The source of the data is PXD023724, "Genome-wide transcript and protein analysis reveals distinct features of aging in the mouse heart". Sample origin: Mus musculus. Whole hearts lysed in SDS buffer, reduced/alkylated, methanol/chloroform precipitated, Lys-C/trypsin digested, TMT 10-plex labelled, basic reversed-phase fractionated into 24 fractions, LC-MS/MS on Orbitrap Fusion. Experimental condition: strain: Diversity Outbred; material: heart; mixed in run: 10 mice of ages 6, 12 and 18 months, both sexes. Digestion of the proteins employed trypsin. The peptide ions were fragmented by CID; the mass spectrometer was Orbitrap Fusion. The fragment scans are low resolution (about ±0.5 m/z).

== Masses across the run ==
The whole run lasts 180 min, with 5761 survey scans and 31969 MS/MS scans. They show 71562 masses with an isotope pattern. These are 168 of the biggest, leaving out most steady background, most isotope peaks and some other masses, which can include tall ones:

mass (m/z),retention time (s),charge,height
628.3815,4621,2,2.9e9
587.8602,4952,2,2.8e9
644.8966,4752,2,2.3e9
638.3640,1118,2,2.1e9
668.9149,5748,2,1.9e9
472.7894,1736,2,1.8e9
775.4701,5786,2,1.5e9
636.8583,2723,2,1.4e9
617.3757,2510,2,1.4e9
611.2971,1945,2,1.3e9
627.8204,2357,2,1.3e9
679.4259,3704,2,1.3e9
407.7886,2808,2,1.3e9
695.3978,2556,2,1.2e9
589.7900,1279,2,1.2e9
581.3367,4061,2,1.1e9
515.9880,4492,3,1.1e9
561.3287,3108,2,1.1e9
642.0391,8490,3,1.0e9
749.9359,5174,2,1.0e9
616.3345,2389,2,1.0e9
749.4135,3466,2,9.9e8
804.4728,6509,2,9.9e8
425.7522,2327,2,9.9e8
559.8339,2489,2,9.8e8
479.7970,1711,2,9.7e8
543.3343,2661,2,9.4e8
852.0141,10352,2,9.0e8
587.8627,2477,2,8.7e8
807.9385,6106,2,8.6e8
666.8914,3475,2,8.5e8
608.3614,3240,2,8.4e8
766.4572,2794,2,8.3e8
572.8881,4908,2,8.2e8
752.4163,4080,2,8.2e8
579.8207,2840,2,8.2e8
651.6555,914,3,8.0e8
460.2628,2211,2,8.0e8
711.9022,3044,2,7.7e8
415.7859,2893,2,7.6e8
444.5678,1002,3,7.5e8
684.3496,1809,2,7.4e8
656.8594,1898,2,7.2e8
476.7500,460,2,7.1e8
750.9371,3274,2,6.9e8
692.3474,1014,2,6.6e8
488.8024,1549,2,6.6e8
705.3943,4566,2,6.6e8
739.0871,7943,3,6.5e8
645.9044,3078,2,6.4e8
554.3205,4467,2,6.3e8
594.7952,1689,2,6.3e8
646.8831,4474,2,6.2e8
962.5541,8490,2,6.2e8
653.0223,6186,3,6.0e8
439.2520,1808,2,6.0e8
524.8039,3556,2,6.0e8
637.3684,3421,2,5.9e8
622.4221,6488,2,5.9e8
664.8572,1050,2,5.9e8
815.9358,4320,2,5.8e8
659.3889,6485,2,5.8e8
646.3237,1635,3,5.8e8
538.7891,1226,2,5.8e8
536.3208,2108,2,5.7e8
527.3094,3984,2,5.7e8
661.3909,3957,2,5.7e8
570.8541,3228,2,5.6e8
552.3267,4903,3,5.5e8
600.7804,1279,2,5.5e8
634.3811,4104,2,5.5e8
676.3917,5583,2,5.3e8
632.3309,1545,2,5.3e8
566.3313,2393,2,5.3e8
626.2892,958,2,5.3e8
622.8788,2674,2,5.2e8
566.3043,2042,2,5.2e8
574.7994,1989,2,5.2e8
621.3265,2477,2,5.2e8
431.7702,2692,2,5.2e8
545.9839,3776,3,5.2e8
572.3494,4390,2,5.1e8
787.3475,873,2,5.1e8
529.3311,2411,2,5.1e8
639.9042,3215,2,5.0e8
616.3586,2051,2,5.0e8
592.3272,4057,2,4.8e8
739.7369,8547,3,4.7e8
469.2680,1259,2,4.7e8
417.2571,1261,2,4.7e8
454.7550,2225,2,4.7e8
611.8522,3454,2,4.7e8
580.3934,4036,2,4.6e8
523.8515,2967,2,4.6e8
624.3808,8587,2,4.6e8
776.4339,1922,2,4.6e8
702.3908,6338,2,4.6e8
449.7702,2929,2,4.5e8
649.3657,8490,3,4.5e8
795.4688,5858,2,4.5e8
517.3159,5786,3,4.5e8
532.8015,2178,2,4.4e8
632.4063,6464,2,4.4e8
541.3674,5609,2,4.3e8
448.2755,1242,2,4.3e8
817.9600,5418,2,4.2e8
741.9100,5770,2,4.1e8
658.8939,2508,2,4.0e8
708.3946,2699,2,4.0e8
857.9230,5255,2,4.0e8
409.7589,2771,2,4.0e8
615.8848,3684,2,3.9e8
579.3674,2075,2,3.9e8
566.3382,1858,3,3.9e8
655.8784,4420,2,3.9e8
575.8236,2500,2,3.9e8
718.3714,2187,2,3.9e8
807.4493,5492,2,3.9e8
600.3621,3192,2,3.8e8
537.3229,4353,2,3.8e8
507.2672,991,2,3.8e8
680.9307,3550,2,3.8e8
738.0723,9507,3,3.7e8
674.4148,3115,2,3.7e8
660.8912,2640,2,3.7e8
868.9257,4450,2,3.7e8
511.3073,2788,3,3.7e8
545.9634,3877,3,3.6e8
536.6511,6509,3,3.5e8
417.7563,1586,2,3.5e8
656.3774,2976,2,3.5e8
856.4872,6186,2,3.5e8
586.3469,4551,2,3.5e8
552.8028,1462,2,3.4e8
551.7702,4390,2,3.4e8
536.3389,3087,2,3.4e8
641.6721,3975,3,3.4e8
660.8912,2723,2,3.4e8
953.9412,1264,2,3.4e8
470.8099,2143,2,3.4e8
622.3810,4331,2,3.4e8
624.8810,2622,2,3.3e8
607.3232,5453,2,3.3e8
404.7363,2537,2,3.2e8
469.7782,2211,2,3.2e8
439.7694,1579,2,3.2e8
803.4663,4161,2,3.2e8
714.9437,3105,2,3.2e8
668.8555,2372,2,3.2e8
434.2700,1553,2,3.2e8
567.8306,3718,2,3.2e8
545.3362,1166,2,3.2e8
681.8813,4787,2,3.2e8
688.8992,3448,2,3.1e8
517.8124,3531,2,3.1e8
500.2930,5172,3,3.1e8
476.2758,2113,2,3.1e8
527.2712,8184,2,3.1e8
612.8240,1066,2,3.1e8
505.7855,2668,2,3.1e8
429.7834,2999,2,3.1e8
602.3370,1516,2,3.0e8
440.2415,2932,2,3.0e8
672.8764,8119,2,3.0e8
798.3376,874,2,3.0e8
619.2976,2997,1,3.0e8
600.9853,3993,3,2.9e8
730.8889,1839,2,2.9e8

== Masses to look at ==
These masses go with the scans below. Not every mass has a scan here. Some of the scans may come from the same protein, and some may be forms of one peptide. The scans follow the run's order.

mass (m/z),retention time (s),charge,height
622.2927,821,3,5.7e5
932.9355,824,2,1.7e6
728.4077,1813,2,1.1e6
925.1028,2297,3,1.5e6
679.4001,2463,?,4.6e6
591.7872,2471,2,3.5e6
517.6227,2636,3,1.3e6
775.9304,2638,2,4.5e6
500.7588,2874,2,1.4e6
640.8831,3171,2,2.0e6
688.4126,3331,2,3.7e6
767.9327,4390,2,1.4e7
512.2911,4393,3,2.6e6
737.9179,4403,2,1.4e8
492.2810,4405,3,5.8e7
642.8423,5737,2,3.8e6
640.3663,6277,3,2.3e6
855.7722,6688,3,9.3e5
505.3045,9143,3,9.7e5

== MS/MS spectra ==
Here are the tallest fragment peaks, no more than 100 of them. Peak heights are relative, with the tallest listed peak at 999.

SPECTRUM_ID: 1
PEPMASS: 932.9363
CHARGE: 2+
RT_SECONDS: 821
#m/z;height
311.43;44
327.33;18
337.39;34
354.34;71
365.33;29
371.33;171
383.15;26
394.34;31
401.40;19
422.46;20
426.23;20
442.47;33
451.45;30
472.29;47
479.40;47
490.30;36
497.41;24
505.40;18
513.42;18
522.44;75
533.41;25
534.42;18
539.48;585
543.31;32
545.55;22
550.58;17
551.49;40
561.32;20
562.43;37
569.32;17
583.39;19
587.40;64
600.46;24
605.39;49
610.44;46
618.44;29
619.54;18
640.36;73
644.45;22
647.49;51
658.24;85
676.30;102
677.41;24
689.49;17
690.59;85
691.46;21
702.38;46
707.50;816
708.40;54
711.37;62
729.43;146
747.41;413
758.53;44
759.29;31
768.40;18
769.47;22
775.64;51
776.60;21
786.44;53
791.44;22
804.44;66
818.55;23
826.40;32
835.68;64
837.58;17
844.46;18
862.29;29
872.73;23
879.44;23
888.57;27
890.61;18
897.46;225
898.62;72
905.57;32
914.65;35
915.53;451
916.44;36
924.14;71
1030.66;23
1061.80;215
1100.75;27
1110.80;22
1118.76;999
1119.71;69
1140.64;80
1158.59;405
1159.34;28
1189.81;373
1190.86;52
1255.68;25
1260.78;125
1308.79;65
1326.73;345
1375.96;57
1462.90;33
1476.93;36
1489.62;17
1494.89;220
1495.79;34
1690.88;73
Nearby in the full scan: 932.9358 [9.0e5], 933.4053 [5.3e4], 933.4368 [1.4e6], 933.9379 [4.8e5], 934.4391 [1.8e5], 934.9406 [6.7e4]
Possible sequences:
- ADESSDAAGEPQPAPAPVR	firm
From: Troponin I, cardiac muscle (Tnni3, P48787)
Annotated peaks:
* 371.33 = y3+
* 442.47 = y4+
* 539.48 = y5+
* 610.44 = y6+
* 707.50 = y7+
* 835.68 = y8+
* 1061.80 = y10+
* 1118.76 = y11+
* 1189.81 = y12+
* 1260.78 = y13+
* 1375.96 = y14+
* 1462.90 = y15+
* 775.64 = y16++
* 897.46 = y18++
* 490.30 = b5+
* 605.39 = b6+
* 676.30 = b7+
* 747.41 = b8+
* 804.44 = b9+
* 1030.66 = b11+
* 1158.59 = b12+
* 1255.68 = b13+
* 1326.73 = b14+
* 1494.89 = b16+
* 1690.88 = b18+
* 354.34 = y3-NH3+
* 690.59 = y7-NH3+
* 818.55 = y8-NH3+
* 914.65 = y9-H2O+
* 1100.75 = y11-H2O+
* 472.29 = b5-H2O+
* 587.40 = b6-H2O+
* 658.24 = b7-H2O+
* 729.43 = b8-H2O+
* 786.44 = b9-H2O+
* 915.53 = b10-H2O+
* 1140.64 = b12-H2O+
* 924.14 = parent-H2O++
* 677.41 = b7+ 13C
* 691.46 = y7-NH3+ 13C
* 708.40 = y7+ 13C
* 916.44 = b10-H2O+ 13C
* 1119.71 = y11+ 13C
* 1190.86 = y12+ 13C
* 1495.79 = b16+ 13C

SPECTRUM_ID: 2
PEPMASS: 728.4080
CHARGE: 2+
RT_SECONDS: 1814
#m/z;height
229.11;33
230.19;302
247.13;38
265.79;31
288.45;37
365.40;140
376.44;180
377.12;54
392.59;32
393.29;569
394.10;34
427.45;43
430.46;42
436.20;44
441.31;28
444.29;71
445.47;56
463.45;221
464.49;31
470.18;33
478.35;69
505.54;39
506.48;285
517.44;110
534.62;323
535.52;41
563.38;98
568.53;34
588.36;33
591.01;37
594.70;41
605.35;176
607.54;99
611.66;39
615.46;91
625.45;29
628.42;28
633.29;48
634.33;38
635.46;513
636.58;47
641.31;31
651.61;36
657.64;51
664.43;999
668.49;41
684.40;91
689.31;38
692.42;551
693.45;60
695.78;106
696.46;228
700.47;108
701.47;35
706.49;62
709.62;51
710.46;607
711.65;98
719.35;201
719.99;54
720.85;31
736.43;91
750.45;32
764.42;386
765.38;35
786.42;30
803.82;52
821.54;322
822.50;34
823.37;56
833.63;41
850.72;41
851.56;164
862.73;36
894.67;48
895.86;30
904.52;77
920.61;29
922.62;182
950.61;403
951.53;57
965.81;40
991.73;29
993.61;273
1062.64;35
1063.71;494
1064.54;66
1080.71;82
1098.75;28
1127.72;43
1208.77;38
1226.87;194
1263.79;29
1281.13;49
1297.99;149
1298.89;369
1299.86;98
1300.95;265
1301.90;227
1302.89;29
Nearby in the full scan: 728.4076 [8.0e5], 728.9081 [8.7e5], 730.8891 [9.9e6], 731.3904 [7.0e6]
Possible sequences:
- [TMT6plex]-YIEESAASK[TMT6plex]	firm
From: Mitochondrial proton/calcium exchanger protein (Letm1, Q9Z2I0)
Annotated peaks:
* 376.44 = y1+
* 463.45 = y2+
* 534.62 = y3+
* 605.35 = y4+
* 692.42 = y5+
* 821.54 = y6+
* 950.61 = y7+
* 1063.71 = y8+
* 393.29 = b1+
* 506.48 = b2+
* 635.46 = b3+
* 764.42 = b4+
* 851.56 = b5+
* 922.62 = b6+
* 993.61 = b7+
* 1080.71 = b8+
* 517.44 = y3-NH3+
* 904.52 = b6-H2O+
* 1062.64 = b8-H2O+
* 365.40 = a1+
* 478.35 = a2+
* 607.54 = a3+
* 719.35 = parent-H2O++
* 394.10 = b1+ 13C
* 464.49 = y2+ 13C
* 535.52 = y3+ 13C
* 636.58 = b3+ 13C
* 693.45 = y5+ 13C
* 765.38 = b4+ 13C
* 822.50 = y6+ 13C
* 951.53 = y7+ 13C
* 1064.54 = y8+ 13C

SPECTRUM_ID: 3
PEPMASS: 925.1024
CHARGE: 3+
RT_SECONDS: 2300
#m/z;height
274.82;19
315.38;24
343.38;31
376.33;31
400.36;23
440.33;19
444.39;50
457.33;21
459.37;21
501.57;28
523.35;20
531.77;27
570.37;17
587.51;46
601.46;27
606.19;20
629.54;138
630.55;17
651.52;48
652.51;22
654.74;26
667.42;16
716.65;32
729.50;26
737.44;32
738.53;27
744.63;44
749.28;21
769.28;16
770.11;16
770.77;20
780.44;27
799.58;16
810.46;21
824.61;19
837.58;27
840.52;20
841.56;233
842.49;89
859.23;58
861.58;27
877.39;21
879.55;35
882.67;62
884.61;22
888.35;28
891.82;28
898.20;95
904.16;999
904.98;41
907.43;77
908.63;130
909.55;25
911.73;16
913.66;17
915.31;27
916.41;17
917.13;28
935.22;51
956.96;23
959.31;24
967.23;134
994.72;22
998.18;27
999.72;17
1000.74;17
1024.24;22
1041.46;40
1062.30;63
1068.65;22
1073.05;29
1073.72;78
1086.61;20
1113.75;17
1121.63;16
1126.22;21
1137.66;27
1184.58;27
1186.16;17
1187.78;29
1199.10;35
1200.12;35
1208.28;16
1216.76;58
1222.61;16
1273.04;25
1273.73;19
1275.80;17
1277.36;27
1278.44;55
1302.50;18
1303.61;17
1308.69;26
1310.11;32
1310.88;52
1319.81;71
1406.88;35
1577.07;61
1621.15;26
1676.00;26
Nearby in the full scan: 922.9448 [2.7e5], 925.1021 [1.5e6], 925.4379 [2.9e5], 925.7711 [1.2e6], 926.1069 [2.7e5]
Possible sequences:
- [TMT6plex]-LGTQPDSASSTYQENYEQM[Oxidation]K[TMT6plex] and a sodium ion in place of a proton (+21.982 Da), position not fixed by the fragments	good
From: Methylcrotonoyl-CoA carboxylase beta chain, mitochondrial (Mccc2, Q3ULD5)
Annotated peaks:
* 376.33 = y1+
* 651.52 = y3+
* 780.44 = y4+
* 967.23 = y14++
* 1073.05 = y16++
* 1187.78 = y18++
* 343.38 = b1+
* 400.36 = b2+
* 501.57 = b3+
* 629.54 = b4+
* 841.56 = b6+
* 1086.61 = b9+
* 587.51 = b10++
* 1126.22 = b18++
* 1068.65 = b9-H2O+
* 630.55 = b4+ 13C
* 652.51 = y3+ 13C
* 842.49 = b6+ 13C

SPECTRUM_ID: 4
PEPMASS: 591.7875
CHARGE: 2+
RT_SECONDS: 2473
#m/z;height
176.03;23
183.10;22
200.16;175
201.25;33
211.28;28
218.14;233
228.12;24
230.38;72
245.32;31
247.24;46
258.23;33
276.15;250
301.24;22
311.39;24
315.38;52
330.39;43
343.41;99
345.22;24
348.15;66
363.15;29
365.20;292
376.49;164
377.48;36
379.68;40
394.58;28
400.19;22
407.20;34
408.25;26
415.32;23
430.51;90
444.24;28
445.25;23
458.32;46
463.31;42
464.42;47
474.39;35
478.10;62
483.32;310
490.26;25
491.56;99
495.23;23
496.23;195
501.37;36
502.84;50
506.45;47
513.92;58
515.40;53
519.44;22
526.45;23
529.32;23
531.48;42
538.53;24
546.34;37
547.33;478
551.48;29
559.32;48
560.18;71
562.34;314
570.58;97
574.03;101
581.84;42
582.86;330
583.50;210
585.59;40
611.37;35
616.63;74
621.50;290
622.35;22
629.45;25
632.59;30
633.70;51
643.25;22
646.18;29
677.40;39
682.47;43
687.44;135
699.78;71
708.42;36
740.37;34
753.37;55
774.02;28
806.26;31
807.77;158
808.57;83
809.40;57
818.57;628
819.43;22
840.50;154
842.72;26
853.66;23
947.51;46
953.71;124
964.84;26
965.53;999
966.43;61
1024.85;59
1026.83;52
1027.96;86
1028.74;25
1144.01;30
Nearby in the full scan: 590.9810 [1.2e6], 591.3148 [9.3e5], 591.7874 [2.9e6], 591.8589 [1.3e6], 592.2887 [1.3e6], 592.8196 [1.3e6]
Possible sequences:
- [TMT6plex]-ISADAMM[Oxidation]QA	firm
From: Troponin I, cardiac muscle (Tnni3, P48787)
Annotated peaks:
* 218.14 = y2+
* 365.20 = y3+
* 496.23 = y4+
* 753.37 = y7+
* 840.50 = y8+
* 343.41 = b1+
* 430.51 = b2+
* 501.37 = b3+
* 687.44 = b5+
* 818.57 = b6+
* 965.53 = b7+
* 200.16 = y2-H2O+
* 348.15 = y3-NH3+
* 483.32 = b3-H2O+
* 947.51 = b7-H2O+
* 315.38 = a1+
* 582.86 = parent-H2O++
* 819.43 = b6+ 13C
* 966.43 = b7+ 13C

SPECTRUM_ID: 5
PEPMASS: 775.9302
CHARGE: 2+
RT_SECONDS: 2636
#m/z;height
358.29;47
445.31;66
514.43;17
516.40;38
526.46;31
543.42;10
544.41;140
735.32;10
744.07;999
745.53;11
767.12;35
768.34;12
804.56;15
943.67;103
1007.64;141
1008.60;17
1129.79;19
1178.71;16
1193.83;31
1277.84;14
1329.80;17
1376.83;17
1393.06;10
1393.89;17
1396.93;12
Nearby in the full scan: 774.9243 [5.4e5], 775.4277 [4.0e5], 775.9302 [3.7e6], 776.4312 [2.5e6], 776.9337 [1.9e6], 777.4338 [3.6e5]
Possible sequences:
- [TMT6plex]-QSVPYGM[Oxidation]AVVVR	firm
From: Junctophilin-2 (Jph2, Q9ET78)
Annotated peaks:
* 543.42 = y5+
* 1007.64 = y9+
* 1193.83 = y11+
* 358.29 = b1+
* 445.31 = b2+
* 544.41 = b3+
* 804.56 = b5+
* 1008.60 = b7+
* 1178.71 = b9+
* 1277.84 = b10+
* 1376.83 = b11+
* 516.40 = a3+
* 767.12 = parent-H2O++

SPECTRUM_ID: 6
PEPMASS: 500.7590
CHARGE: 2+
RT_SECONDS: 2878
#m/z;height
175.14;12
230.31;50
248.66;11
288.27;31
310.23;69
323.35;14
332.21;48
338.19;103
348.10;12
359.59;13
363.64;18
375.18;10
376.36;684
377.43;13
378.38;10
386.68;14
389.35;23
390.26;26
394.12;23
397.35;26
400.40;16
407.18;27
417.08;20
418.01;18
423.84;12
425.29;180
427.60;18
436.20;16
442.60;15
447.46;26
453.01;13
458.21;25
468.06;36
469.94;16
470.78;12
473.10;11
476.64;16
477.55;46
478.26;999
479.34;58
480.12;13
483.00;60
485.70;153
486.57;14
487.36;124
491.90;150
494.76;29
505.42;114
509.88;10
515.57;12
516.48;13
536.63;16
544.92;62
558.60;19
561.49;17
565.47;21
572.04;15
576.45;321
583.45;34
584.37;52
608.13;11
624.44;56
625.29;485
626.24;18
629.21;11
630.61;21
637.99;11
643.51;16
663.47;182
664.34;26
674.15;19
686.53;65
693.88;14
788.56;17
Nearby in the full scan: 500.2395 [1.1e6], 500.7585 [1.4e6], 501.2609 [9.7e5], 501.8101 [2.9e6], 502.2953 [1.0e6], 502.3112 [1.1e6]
Possible sequences: no peptide assigned

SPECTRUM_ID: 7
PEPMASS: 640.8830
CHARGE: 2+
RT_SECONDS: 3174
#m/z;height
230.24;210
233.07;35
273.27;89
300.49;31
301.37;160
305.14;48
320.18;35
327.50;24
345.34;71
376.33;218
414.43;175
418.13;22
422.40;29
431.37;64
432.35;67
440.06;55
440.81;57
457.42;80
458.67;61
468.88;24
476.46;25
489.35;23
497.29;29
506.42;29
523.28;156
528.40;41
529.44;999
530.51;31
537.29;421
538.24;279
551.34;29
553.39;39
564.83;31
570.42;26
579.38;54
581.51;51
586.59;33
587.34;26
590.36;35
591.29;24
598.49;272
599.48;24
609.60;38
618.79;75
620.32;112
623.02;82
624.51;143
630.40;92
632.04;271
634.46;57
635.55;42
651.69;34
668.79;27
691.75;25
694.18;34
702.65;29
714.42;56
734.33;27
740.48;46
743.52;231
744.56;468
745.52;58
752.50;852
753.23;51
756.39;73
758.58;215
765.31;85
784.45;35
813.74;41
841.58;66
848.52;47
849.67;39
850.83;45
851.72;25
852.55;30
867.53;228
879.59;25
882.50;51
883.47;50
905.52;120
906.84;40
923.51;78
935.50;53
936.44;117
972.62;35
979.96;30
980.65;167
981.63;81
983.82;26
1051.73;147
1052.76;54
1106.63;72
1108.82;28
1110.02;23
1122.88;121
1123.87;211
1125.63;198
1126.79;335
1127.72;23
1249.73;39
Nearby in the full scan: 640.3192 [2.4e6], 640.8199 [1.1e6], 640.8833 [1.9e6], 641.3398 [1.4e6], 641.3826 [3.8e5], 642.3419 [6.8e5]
Possible sequences:
- [TMT6plex]-ALDTQFK[TMT6plex]	firm
From: Single-pass membrane and coiled-coil domain-containing protein 1 (Smco1, Q8CEZ1)
Annotated peaks:
* 376.33 = y1+
* 523.28 = y2+
* 752.50 = y4+
* 867.53 = y5+
* 980.65 = y6+
* 301.37 = b1+
* 414.43 = b2+
* 529.44 = b3+
* 630.40 = b4+
* 758.58 = b5+
* 905.52 = b6+
* 506.42 = y2-NH3+
* 634.46 = y3-NH3+
* 740.48 = b5-H2O+
* 273.27 = a1+
* 632.04 = parent-H2O++
* 530.51 = b3+ 13C
* 981.63 = y6+ 13C

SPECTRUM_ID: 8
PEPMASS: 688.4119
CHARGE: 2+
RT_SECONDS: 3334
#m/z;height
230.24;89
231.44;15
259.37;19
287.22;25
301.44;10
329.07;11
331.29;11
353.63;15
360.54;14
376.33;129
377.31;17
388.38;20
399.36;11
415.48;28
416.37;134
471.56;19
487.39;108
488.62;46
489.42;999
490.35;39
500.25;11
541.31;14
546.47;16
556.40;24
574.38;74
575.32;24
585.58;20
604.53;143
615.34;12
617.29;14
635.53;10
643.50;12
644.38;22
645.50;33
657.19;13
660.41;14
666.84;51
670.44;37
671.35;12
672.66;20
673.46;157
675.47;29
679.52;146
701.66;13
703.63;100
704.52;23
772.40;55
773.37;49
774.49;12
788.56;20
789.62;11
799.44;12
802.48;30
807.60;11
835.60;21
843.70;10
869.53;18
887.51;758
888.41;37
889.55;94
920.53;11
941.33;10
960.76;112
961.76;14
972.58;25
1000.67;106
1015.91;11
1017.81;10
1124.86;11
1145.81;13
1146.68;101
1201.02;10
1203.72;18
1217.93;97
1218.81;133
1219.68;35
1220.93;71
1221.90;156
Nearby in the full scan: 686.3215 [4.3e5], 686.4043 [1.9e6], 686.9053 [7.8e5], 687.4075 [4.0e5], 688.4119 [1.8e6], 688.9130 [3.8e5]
Possible sequences:
- [TMT6plex]-GEASVVDLK[TMT6plex]	firm
From: Dual specificity calcium/calmodulin-dependent 3',5'-cyclic nucleotide phosphodiesterase 1C (Pde1c, Q64338)
Annotated peaks:
* 376.33 = y1+
* 489.42 = y2+
* 604.53 = y3+
* 703.63 = y4+
* 802.48 = y5+
* 889.55 = y6+
* 960.76 = y7+
* 287.22 = b1+
* 416.37 = b2+
* 487.39 = b3+
* 574.38 = b4+
* 673.46 = b5+
* 772.40 = b6+
* 887.51 = b7+
* 1000.67 = b8+
* 556.40 = b4-H2O+
* 388.38 = a2+
* 645.50 = a5+
* 972.58 = a8+
* 679.52 = parent-H2O++
* 377.31 = y1+ 13C
* 490.35 = y2+ 13C
* 575.32 = b4+ 13C
* 704.52 = y4+ 13C
* 888.41 = b7+ 13C
* 961.76 = y7+ 13C

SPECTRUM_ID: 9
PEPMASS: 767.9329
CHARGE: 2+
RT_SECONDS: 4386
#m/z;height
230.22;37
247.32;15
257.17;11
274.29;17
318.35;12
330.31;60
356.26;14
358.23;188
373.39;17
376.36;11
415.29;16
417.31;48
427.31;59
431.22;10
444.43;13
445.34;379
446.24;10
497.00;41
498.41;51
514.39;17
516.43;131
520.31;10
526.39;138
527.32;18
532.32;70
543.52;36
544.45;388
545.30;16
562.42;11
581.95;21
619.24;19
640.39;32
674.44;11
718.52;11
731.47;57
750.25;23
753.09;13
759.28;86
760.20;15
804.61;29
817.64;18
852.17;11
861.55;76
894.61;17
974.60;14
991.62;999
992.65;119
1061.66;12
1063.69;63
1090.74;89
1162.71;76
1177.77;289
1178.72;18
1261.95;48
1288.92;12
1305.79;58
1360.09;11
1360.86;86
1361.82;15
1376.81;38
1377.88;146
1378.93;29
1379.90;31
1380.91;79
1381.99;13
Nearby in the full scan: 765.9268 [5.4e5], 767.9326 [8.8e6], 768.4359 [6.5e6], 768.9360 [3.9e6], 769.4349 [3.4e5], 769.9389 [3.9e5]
Compared with scan 5, the neutral mass is about 15.99 Da lighter. Shared peaks include that scan's b1+, b2+, b3+, b5+ and y5+. Shifted by that mass: that scan's b7+ to 992.65, b9+ to 1162.71, b10+ to 1261.95, b11+ to 1360.86, y9+ to 991.62.
Possible sequences:
- [TMT6plex]-QSVPYGMAVVVR	firm
From: Junctophilin-2 (Jph2, Q9ET78)
Annotated peaks:
* 274.29 = y2+
* 373.39 = y3+
* 543.52 = y5+
* 731.47 = y7+
* 991.62 = y9+
* 1090.74 = y10+
* 1177.77 = y11+
* 358.23 = b1+
* 445.34 = b2+
* 544.45 = b3+
* 804.61 = b5+
* 861.55 = b6+
* 992.65 = b7+
* 1063.69 = b8+
* 1162.71 = b9+
* 1261.95 = b10+
* 1360.86 = b11+
* 427.31 = b2-H2O+
* 330.31 = a1+
* 417.31 = a2+
* 516.43 = a3+
* 526.39 = b3-H2O+ or y5-NH3+
* 759.28 = parent-H2O++
* 446.24 = b2+ 13C
* 545.30 = b3+ 13C
* 1178.72 = y11+ 13C
* 1361.82 = b11+ 13C

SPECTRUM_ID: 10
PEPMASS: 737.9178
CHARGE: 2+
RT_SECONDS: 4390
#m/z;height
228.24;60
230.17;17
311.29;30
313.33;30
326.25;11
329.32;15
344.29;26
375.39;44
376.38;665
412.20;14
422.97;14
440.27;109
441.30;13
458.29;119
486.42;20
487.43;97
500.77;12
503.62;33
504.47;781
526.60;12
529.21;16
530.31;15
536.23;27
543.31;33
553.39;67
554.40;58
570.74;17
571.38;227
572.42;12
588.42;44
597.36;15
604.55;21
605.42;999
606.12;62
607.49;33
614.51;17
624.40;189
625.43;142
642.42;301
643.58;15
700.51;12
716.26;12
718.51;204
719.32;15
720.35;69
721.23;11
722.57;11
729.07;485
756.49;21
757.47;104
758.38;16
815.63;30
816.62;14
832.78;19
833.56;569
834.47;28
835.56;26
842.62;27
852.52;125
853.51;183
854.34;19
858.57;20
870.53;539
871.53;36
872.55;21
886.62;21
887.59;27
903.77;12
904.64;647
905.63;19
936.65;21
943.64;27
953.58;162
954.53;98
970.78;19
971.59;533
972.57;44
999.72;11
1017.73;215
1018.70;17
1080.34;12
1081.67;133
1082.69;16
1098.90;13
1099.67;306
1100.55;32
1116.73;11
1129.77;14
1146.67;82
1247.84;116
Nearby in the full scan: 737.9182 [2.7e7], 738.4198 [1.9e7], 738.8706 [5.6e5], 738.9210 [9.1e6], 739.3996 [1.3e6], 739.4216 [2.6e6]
Possible sequences:
- NITEIADLTQK[TMT6plex]	firm
From: Troponin I, cardiac muscle (Tnni3, P48787)
Annotated peaks:
* 376.38 = y1+
* 504.47 = y2+
* 605.42 = y3+
* 718.51 = y4+
* 833.56 = y5+
* 904.64 = y6+
* 1017.73 = y7+
* 1146.67 = y8+
* 1247.84 = y9+
* 228.24 = b2+
* 458.29 = b4+
* 571.38 = b5+
* 642.42 = b6+
* 757.47 = b7+
* 870.53 = b8+
* 971.59 = b9+
* 1099.67 = b10+
* 486.42 = y2-H2O+
* 487.43 = y2-NH3+
* 588.42 = y3-NH3+
* 815.63 = y5-H2O+
* 886.62 = y6-H2O+
* 887.59 = y6-NH3+
* 311.29 = b3-H2O+
* 440.27 = b4-H2O+
* 553.39 = b5-H2O+
* 852.52 = b8-H2O+
* 853.51 = b8-NH3+
* 953.58 = b9-H2O+
* 1081.67 = b10-H2O+
* 543.31 = a5+
* 842.62 = a8+
* 943.64 = a9+
* 624.40 = b6-H2O+ or y9++
* 729.07 = parent-H2O++
* 572.42 = b5+ 13C
* 643.58 = b6+ 13C
* 719.32 = y4+ 13C
* 758.38 = b7+ 13C
* 834.47 = y5+ 13C
* 854.34 = b8-NH3+ 13C
* 871.53 = b8+ 13C
* 905.63 = y6+ 13C
* 972.57 = b9+ 13C
* 1018.70 = y7+ 13C
* 1100.55 = b10+ 13C

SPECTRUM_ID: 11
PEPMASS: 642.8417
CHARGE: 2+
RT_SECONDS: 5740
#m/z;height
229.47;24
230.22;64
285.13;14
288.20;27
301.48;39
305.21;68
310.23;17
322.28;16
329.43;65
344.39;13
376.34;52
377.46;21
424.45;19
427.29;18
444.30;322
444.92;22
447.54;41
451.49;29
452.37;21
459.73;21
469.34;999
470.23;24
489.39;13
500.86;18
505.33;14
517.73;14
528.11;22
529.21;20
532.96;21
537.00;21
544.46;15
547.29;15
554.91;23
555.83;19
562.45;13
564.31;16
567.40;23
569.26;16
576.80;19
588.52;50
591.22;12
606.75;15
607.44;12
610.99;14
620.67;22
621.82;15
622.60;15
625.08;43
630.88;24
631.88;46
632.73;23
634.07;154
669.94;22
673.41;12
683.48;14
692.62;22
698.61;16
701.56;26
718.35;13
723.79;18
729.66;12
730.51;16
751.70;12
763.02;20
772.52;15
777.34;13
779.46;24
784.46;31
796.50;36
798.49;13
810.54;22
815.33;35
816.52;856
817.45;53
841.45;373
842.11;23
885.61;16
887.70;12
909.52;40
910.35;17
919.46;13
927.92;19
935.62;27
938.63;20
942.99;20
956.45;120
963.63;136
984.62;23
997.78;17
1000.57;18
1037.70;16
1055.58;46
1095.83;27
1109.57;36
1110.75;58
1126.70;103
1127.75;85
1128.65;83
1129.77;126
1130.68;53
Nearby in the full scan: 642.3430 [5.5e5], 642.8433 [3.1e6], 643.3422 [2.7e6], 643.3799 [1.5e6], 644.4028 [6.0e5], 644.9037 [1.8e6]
Possible sequences:
- [TMT6plex]-VDGSIDFFR	firm
From: Ficolin-1 (Fcn1, O70165)
Annotated peaks:
* 469.34 = y3+
* 784.46 = y6+
* 841.45 = y7+
* 956.45 = y8+
* 329.43 = b1+
* 444.30 = b2+
* 588.52 = b4+
* 701.56 = b5+
* 816.52 = b6+
* 963.63 = b7+
* 1110.75 = b8+
* 305.21 = y2-NH3+
* 567.40 = y4-NH3+
* 938.63 = y8-H2O+
* 935.62 = a7+
* 634.07 = parent-H2O++
* 470.23 = y3+ 13C
* 817.45 = b6+ 13C

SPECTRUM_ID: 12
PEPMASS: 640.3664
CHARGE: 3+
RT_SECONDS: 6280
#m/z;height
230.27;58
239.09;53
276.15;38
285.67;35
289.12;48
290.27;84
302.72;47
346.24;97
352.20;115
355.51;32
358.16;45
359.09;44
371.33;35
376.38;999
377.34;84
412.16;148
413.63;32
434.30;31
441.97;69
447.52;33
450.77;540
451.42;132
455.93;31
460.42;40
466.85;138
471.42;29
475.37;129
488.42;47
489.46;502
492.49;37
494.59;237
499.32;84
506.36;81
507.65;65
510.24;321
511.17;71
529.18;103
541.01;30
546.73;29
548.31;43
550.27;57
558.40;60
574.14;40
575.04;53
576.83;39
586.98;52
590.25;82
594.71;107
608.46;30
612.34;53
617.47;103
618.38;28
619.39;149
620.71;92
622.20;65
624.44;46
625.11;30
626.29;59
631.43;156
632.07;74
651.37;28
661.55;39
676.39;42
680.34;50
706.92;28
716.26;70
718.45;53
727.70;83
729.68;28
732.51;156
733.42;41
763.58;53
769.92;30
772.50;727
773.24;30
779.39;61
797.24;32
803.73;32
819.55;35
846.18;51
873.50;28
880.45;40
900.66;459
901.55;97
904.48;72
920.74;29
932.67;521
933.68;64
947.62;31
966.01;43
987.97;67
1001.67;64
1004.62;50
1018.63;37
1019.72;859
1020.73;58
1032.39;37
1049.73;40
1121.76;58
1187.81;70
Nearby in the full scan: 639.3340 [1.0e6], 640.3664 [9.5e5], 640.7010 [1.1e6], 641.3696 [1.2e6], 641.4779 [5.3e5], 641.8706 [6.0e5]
Possible sequences:
- [TMT6plex]-YLPDTLSPADQLK[TMT6plex]	firm
From: Mitochondrial proton/calcium exchanger protein (Letm1, Q9Z2I0)
Annotated peaks:
* 376.38 = y1+
* 489.46 = y2+
* 617.47 = y3+
* 732.51 = y4+
* 900.66 = y6+
* 450.77 = y6++
* 494.59 = y7++
* 506.36 = b2+
* 718.45 = b4+
* 819.55 = b5+
* 932.67 = b6+
* 466.85 = b6++
* 1019.72 = b7+
* 510.24 = b7++
* 1187.81 = b9+
* 594.71 = b9++
* 772.50 = b12++
* 471.42 = y2-H2O+
* 488.42 = b2-H2O+
* 1001.67 = b7-H2O+
* 377.34 = y1+ 13C
* 618.38 = y3+ 13C
* 733.42 = y4+ 13C
* 901.55 = y6+ 13C
* 933.68 = b6+ 13C
* 1020.73 = b7+ 13C

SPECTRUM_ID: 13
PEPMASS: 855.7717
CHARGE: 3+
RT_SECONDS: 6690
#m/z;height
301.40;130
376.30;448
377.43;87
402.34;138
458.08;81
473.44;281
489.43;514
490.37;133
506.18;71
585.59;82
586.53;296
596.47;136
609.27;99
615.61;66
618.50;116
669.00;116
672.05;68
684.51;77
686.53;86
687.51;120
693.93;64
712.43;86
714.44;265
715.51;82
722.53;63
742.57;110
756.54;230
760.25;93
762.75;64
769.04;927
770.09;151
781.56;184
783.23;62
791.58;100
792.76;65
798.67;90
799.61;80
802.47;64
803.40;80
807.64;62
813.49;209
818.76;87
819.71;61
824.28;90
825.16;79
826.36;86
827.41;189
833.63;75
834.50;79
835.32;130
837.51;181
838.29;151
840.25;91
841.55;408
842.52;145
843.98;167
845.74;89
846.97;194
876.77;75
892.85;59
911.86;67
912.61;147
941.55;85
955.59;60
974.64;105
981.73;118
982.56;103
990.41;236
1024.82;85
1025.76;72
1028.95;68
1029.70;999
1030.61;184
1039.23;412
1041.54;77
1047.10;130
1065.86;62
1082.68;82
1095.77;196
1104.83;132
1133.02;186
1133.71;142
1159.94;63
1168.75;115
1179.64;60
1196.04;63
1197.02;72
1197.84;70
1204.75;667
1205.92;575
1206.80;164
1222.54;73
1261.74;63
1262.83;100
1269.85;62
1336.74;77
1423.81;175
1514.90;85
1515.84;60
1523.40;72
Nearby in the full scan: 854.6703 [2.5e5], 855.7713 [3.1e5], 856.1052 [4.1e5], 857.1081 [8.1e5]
Possible sequences: no reliable match

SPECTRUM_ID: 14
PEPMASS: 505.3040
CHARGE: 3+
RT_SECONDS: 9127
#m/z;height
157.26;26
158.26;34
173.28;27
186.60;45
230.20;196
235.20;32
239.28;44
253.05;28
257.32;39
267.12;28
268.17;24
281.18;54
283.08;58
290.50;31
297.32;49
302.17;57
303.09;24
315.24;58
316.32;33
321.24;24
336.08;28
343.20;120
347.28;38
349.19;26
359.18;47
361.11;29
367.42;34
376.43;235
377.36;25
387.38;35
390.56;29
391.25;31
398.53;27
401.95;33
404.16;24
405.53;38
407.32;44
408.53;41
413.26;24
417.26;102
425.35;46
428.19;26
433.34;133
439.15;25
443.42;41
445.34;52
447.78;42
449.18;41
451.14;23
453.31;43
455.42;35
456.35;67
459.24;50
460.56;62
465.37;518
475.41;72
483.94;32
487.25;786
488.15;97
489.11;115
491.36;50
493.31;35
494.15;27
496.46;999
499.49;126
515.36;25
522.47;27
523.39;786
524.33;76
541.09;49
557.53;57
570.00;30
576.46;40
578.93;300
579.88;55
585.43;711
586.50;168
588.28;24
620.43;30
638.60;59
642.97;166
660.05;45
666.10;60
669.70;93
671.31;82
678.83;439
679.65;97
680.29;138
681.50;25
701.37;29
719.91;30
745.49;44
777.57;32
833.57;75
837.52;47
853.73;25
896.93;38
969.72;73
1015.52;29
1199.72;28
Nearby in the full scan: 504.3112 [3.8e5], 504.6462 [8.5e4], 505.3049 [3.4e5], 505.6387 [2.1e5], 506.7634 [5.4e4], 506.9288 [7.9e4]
Possible sequences:
- [TMT6plex]-LIEGVLDFK[TMT6plex] with a sodium ion in place of a proton (+21.982 Da); the site is not settled	good
From: Carnitine O-acetyltransferase (Crat, P47934)
Annotated peaks:
* 376.43 = y1+
* 523.39 = y2+
* 465.37 = y6++
* 343.20 = b1+
* 585.43 = b3+
* 496.46 = b7++
* 487.25 = b7-H2O++
* 499.49 = parent-H2O+++
* 377.36 = y1+ 13C
* 524.33 = y2+ 13C

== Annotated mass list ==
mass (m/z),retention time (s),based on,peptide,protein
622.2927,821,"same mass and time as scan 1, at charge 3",ADESSDAAGEPQPAPAPVR,Tnni3
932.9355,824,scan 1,ADESSDAAGEPQPAPAPVR,Tnni3
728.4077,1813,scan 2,[TMT6plex]-YIEESAASK[TMT6plex],Letm1
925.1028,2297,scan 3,[TMT6plex]-LGTQPDSASSTYQENYEQM[Oxidation]K[TMT6plex] + a sodium ion in place of a proton (+21.982 Da) (site open),Mccc2
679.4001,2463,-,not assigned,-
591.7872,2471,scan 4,[TMT6plex]-ISADAMM[Oxidation]QA,Tnni3
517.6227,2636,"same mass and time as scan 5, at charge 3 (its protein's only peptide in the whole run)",[TMT6plex]-QSVPYGM[Oxidation]AVVVR,Jph2 (rests on one peptide)
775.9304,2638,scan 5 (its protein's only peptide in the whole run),[TMT6plex]-QSVPYGM[Oxidation]AVVVR,Jph2 (rests on one peptide)
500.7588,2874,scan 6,not assigned,-
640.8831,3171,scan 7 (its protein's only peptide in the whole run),[TMT6plex]-ALDTQFK[TMT6plex],Smco1 (rests on one peptide)
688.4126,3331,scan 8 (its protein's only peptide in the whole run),[TMT6plex]-GEASVVDLK[TMT6plex],Pde1c (rests on one peptide)
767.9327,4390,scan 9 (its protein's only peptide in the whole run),[TMT6plex]-QSVPYGMAVVVR,Jph2 (rests on one peptide)
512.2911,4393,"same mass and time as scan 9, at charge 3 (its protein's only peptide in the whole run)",[TMT6plex]-QSVPYGMAVVVR,Jph2 (rests on one peptide)
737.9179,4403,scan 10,NITEIADLTQK[TMT6plex],Tnni3
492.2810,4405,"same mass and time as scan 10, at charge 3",NITEIADLTQK[TMT6plex],Tnni3
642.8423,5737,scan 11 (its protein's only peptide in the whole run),[TMT6plex]-VDGSIDFFR,Fcn1 (rests on one peptide)
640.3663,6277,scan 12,[TMT6plex]-YLPDTLSPADQLK[TMT6plex],Letm1
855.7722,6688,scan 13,not assigned,-
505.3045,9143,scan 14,[TMT6plex]-LIEGVLDFK[TMT6plex] with a sodium ion in place of a proton (+21.982 Da) (unlocalised),Crat

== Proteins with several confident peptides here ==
- Scans 1, 4 and 10: 3 peptides of Troponin I, cardiac muscle (Tnni3, P48787). These scans cover residues 2-20, 122-132 and 150-158 of its 211 residues.
- Scans 2 and 12: 2 peptides of Mitochondrial proton/calcium exchanger protein (Letm1, Q9Z2I0). These scans cover residues 421-433 and 597-605 of its 738 residues.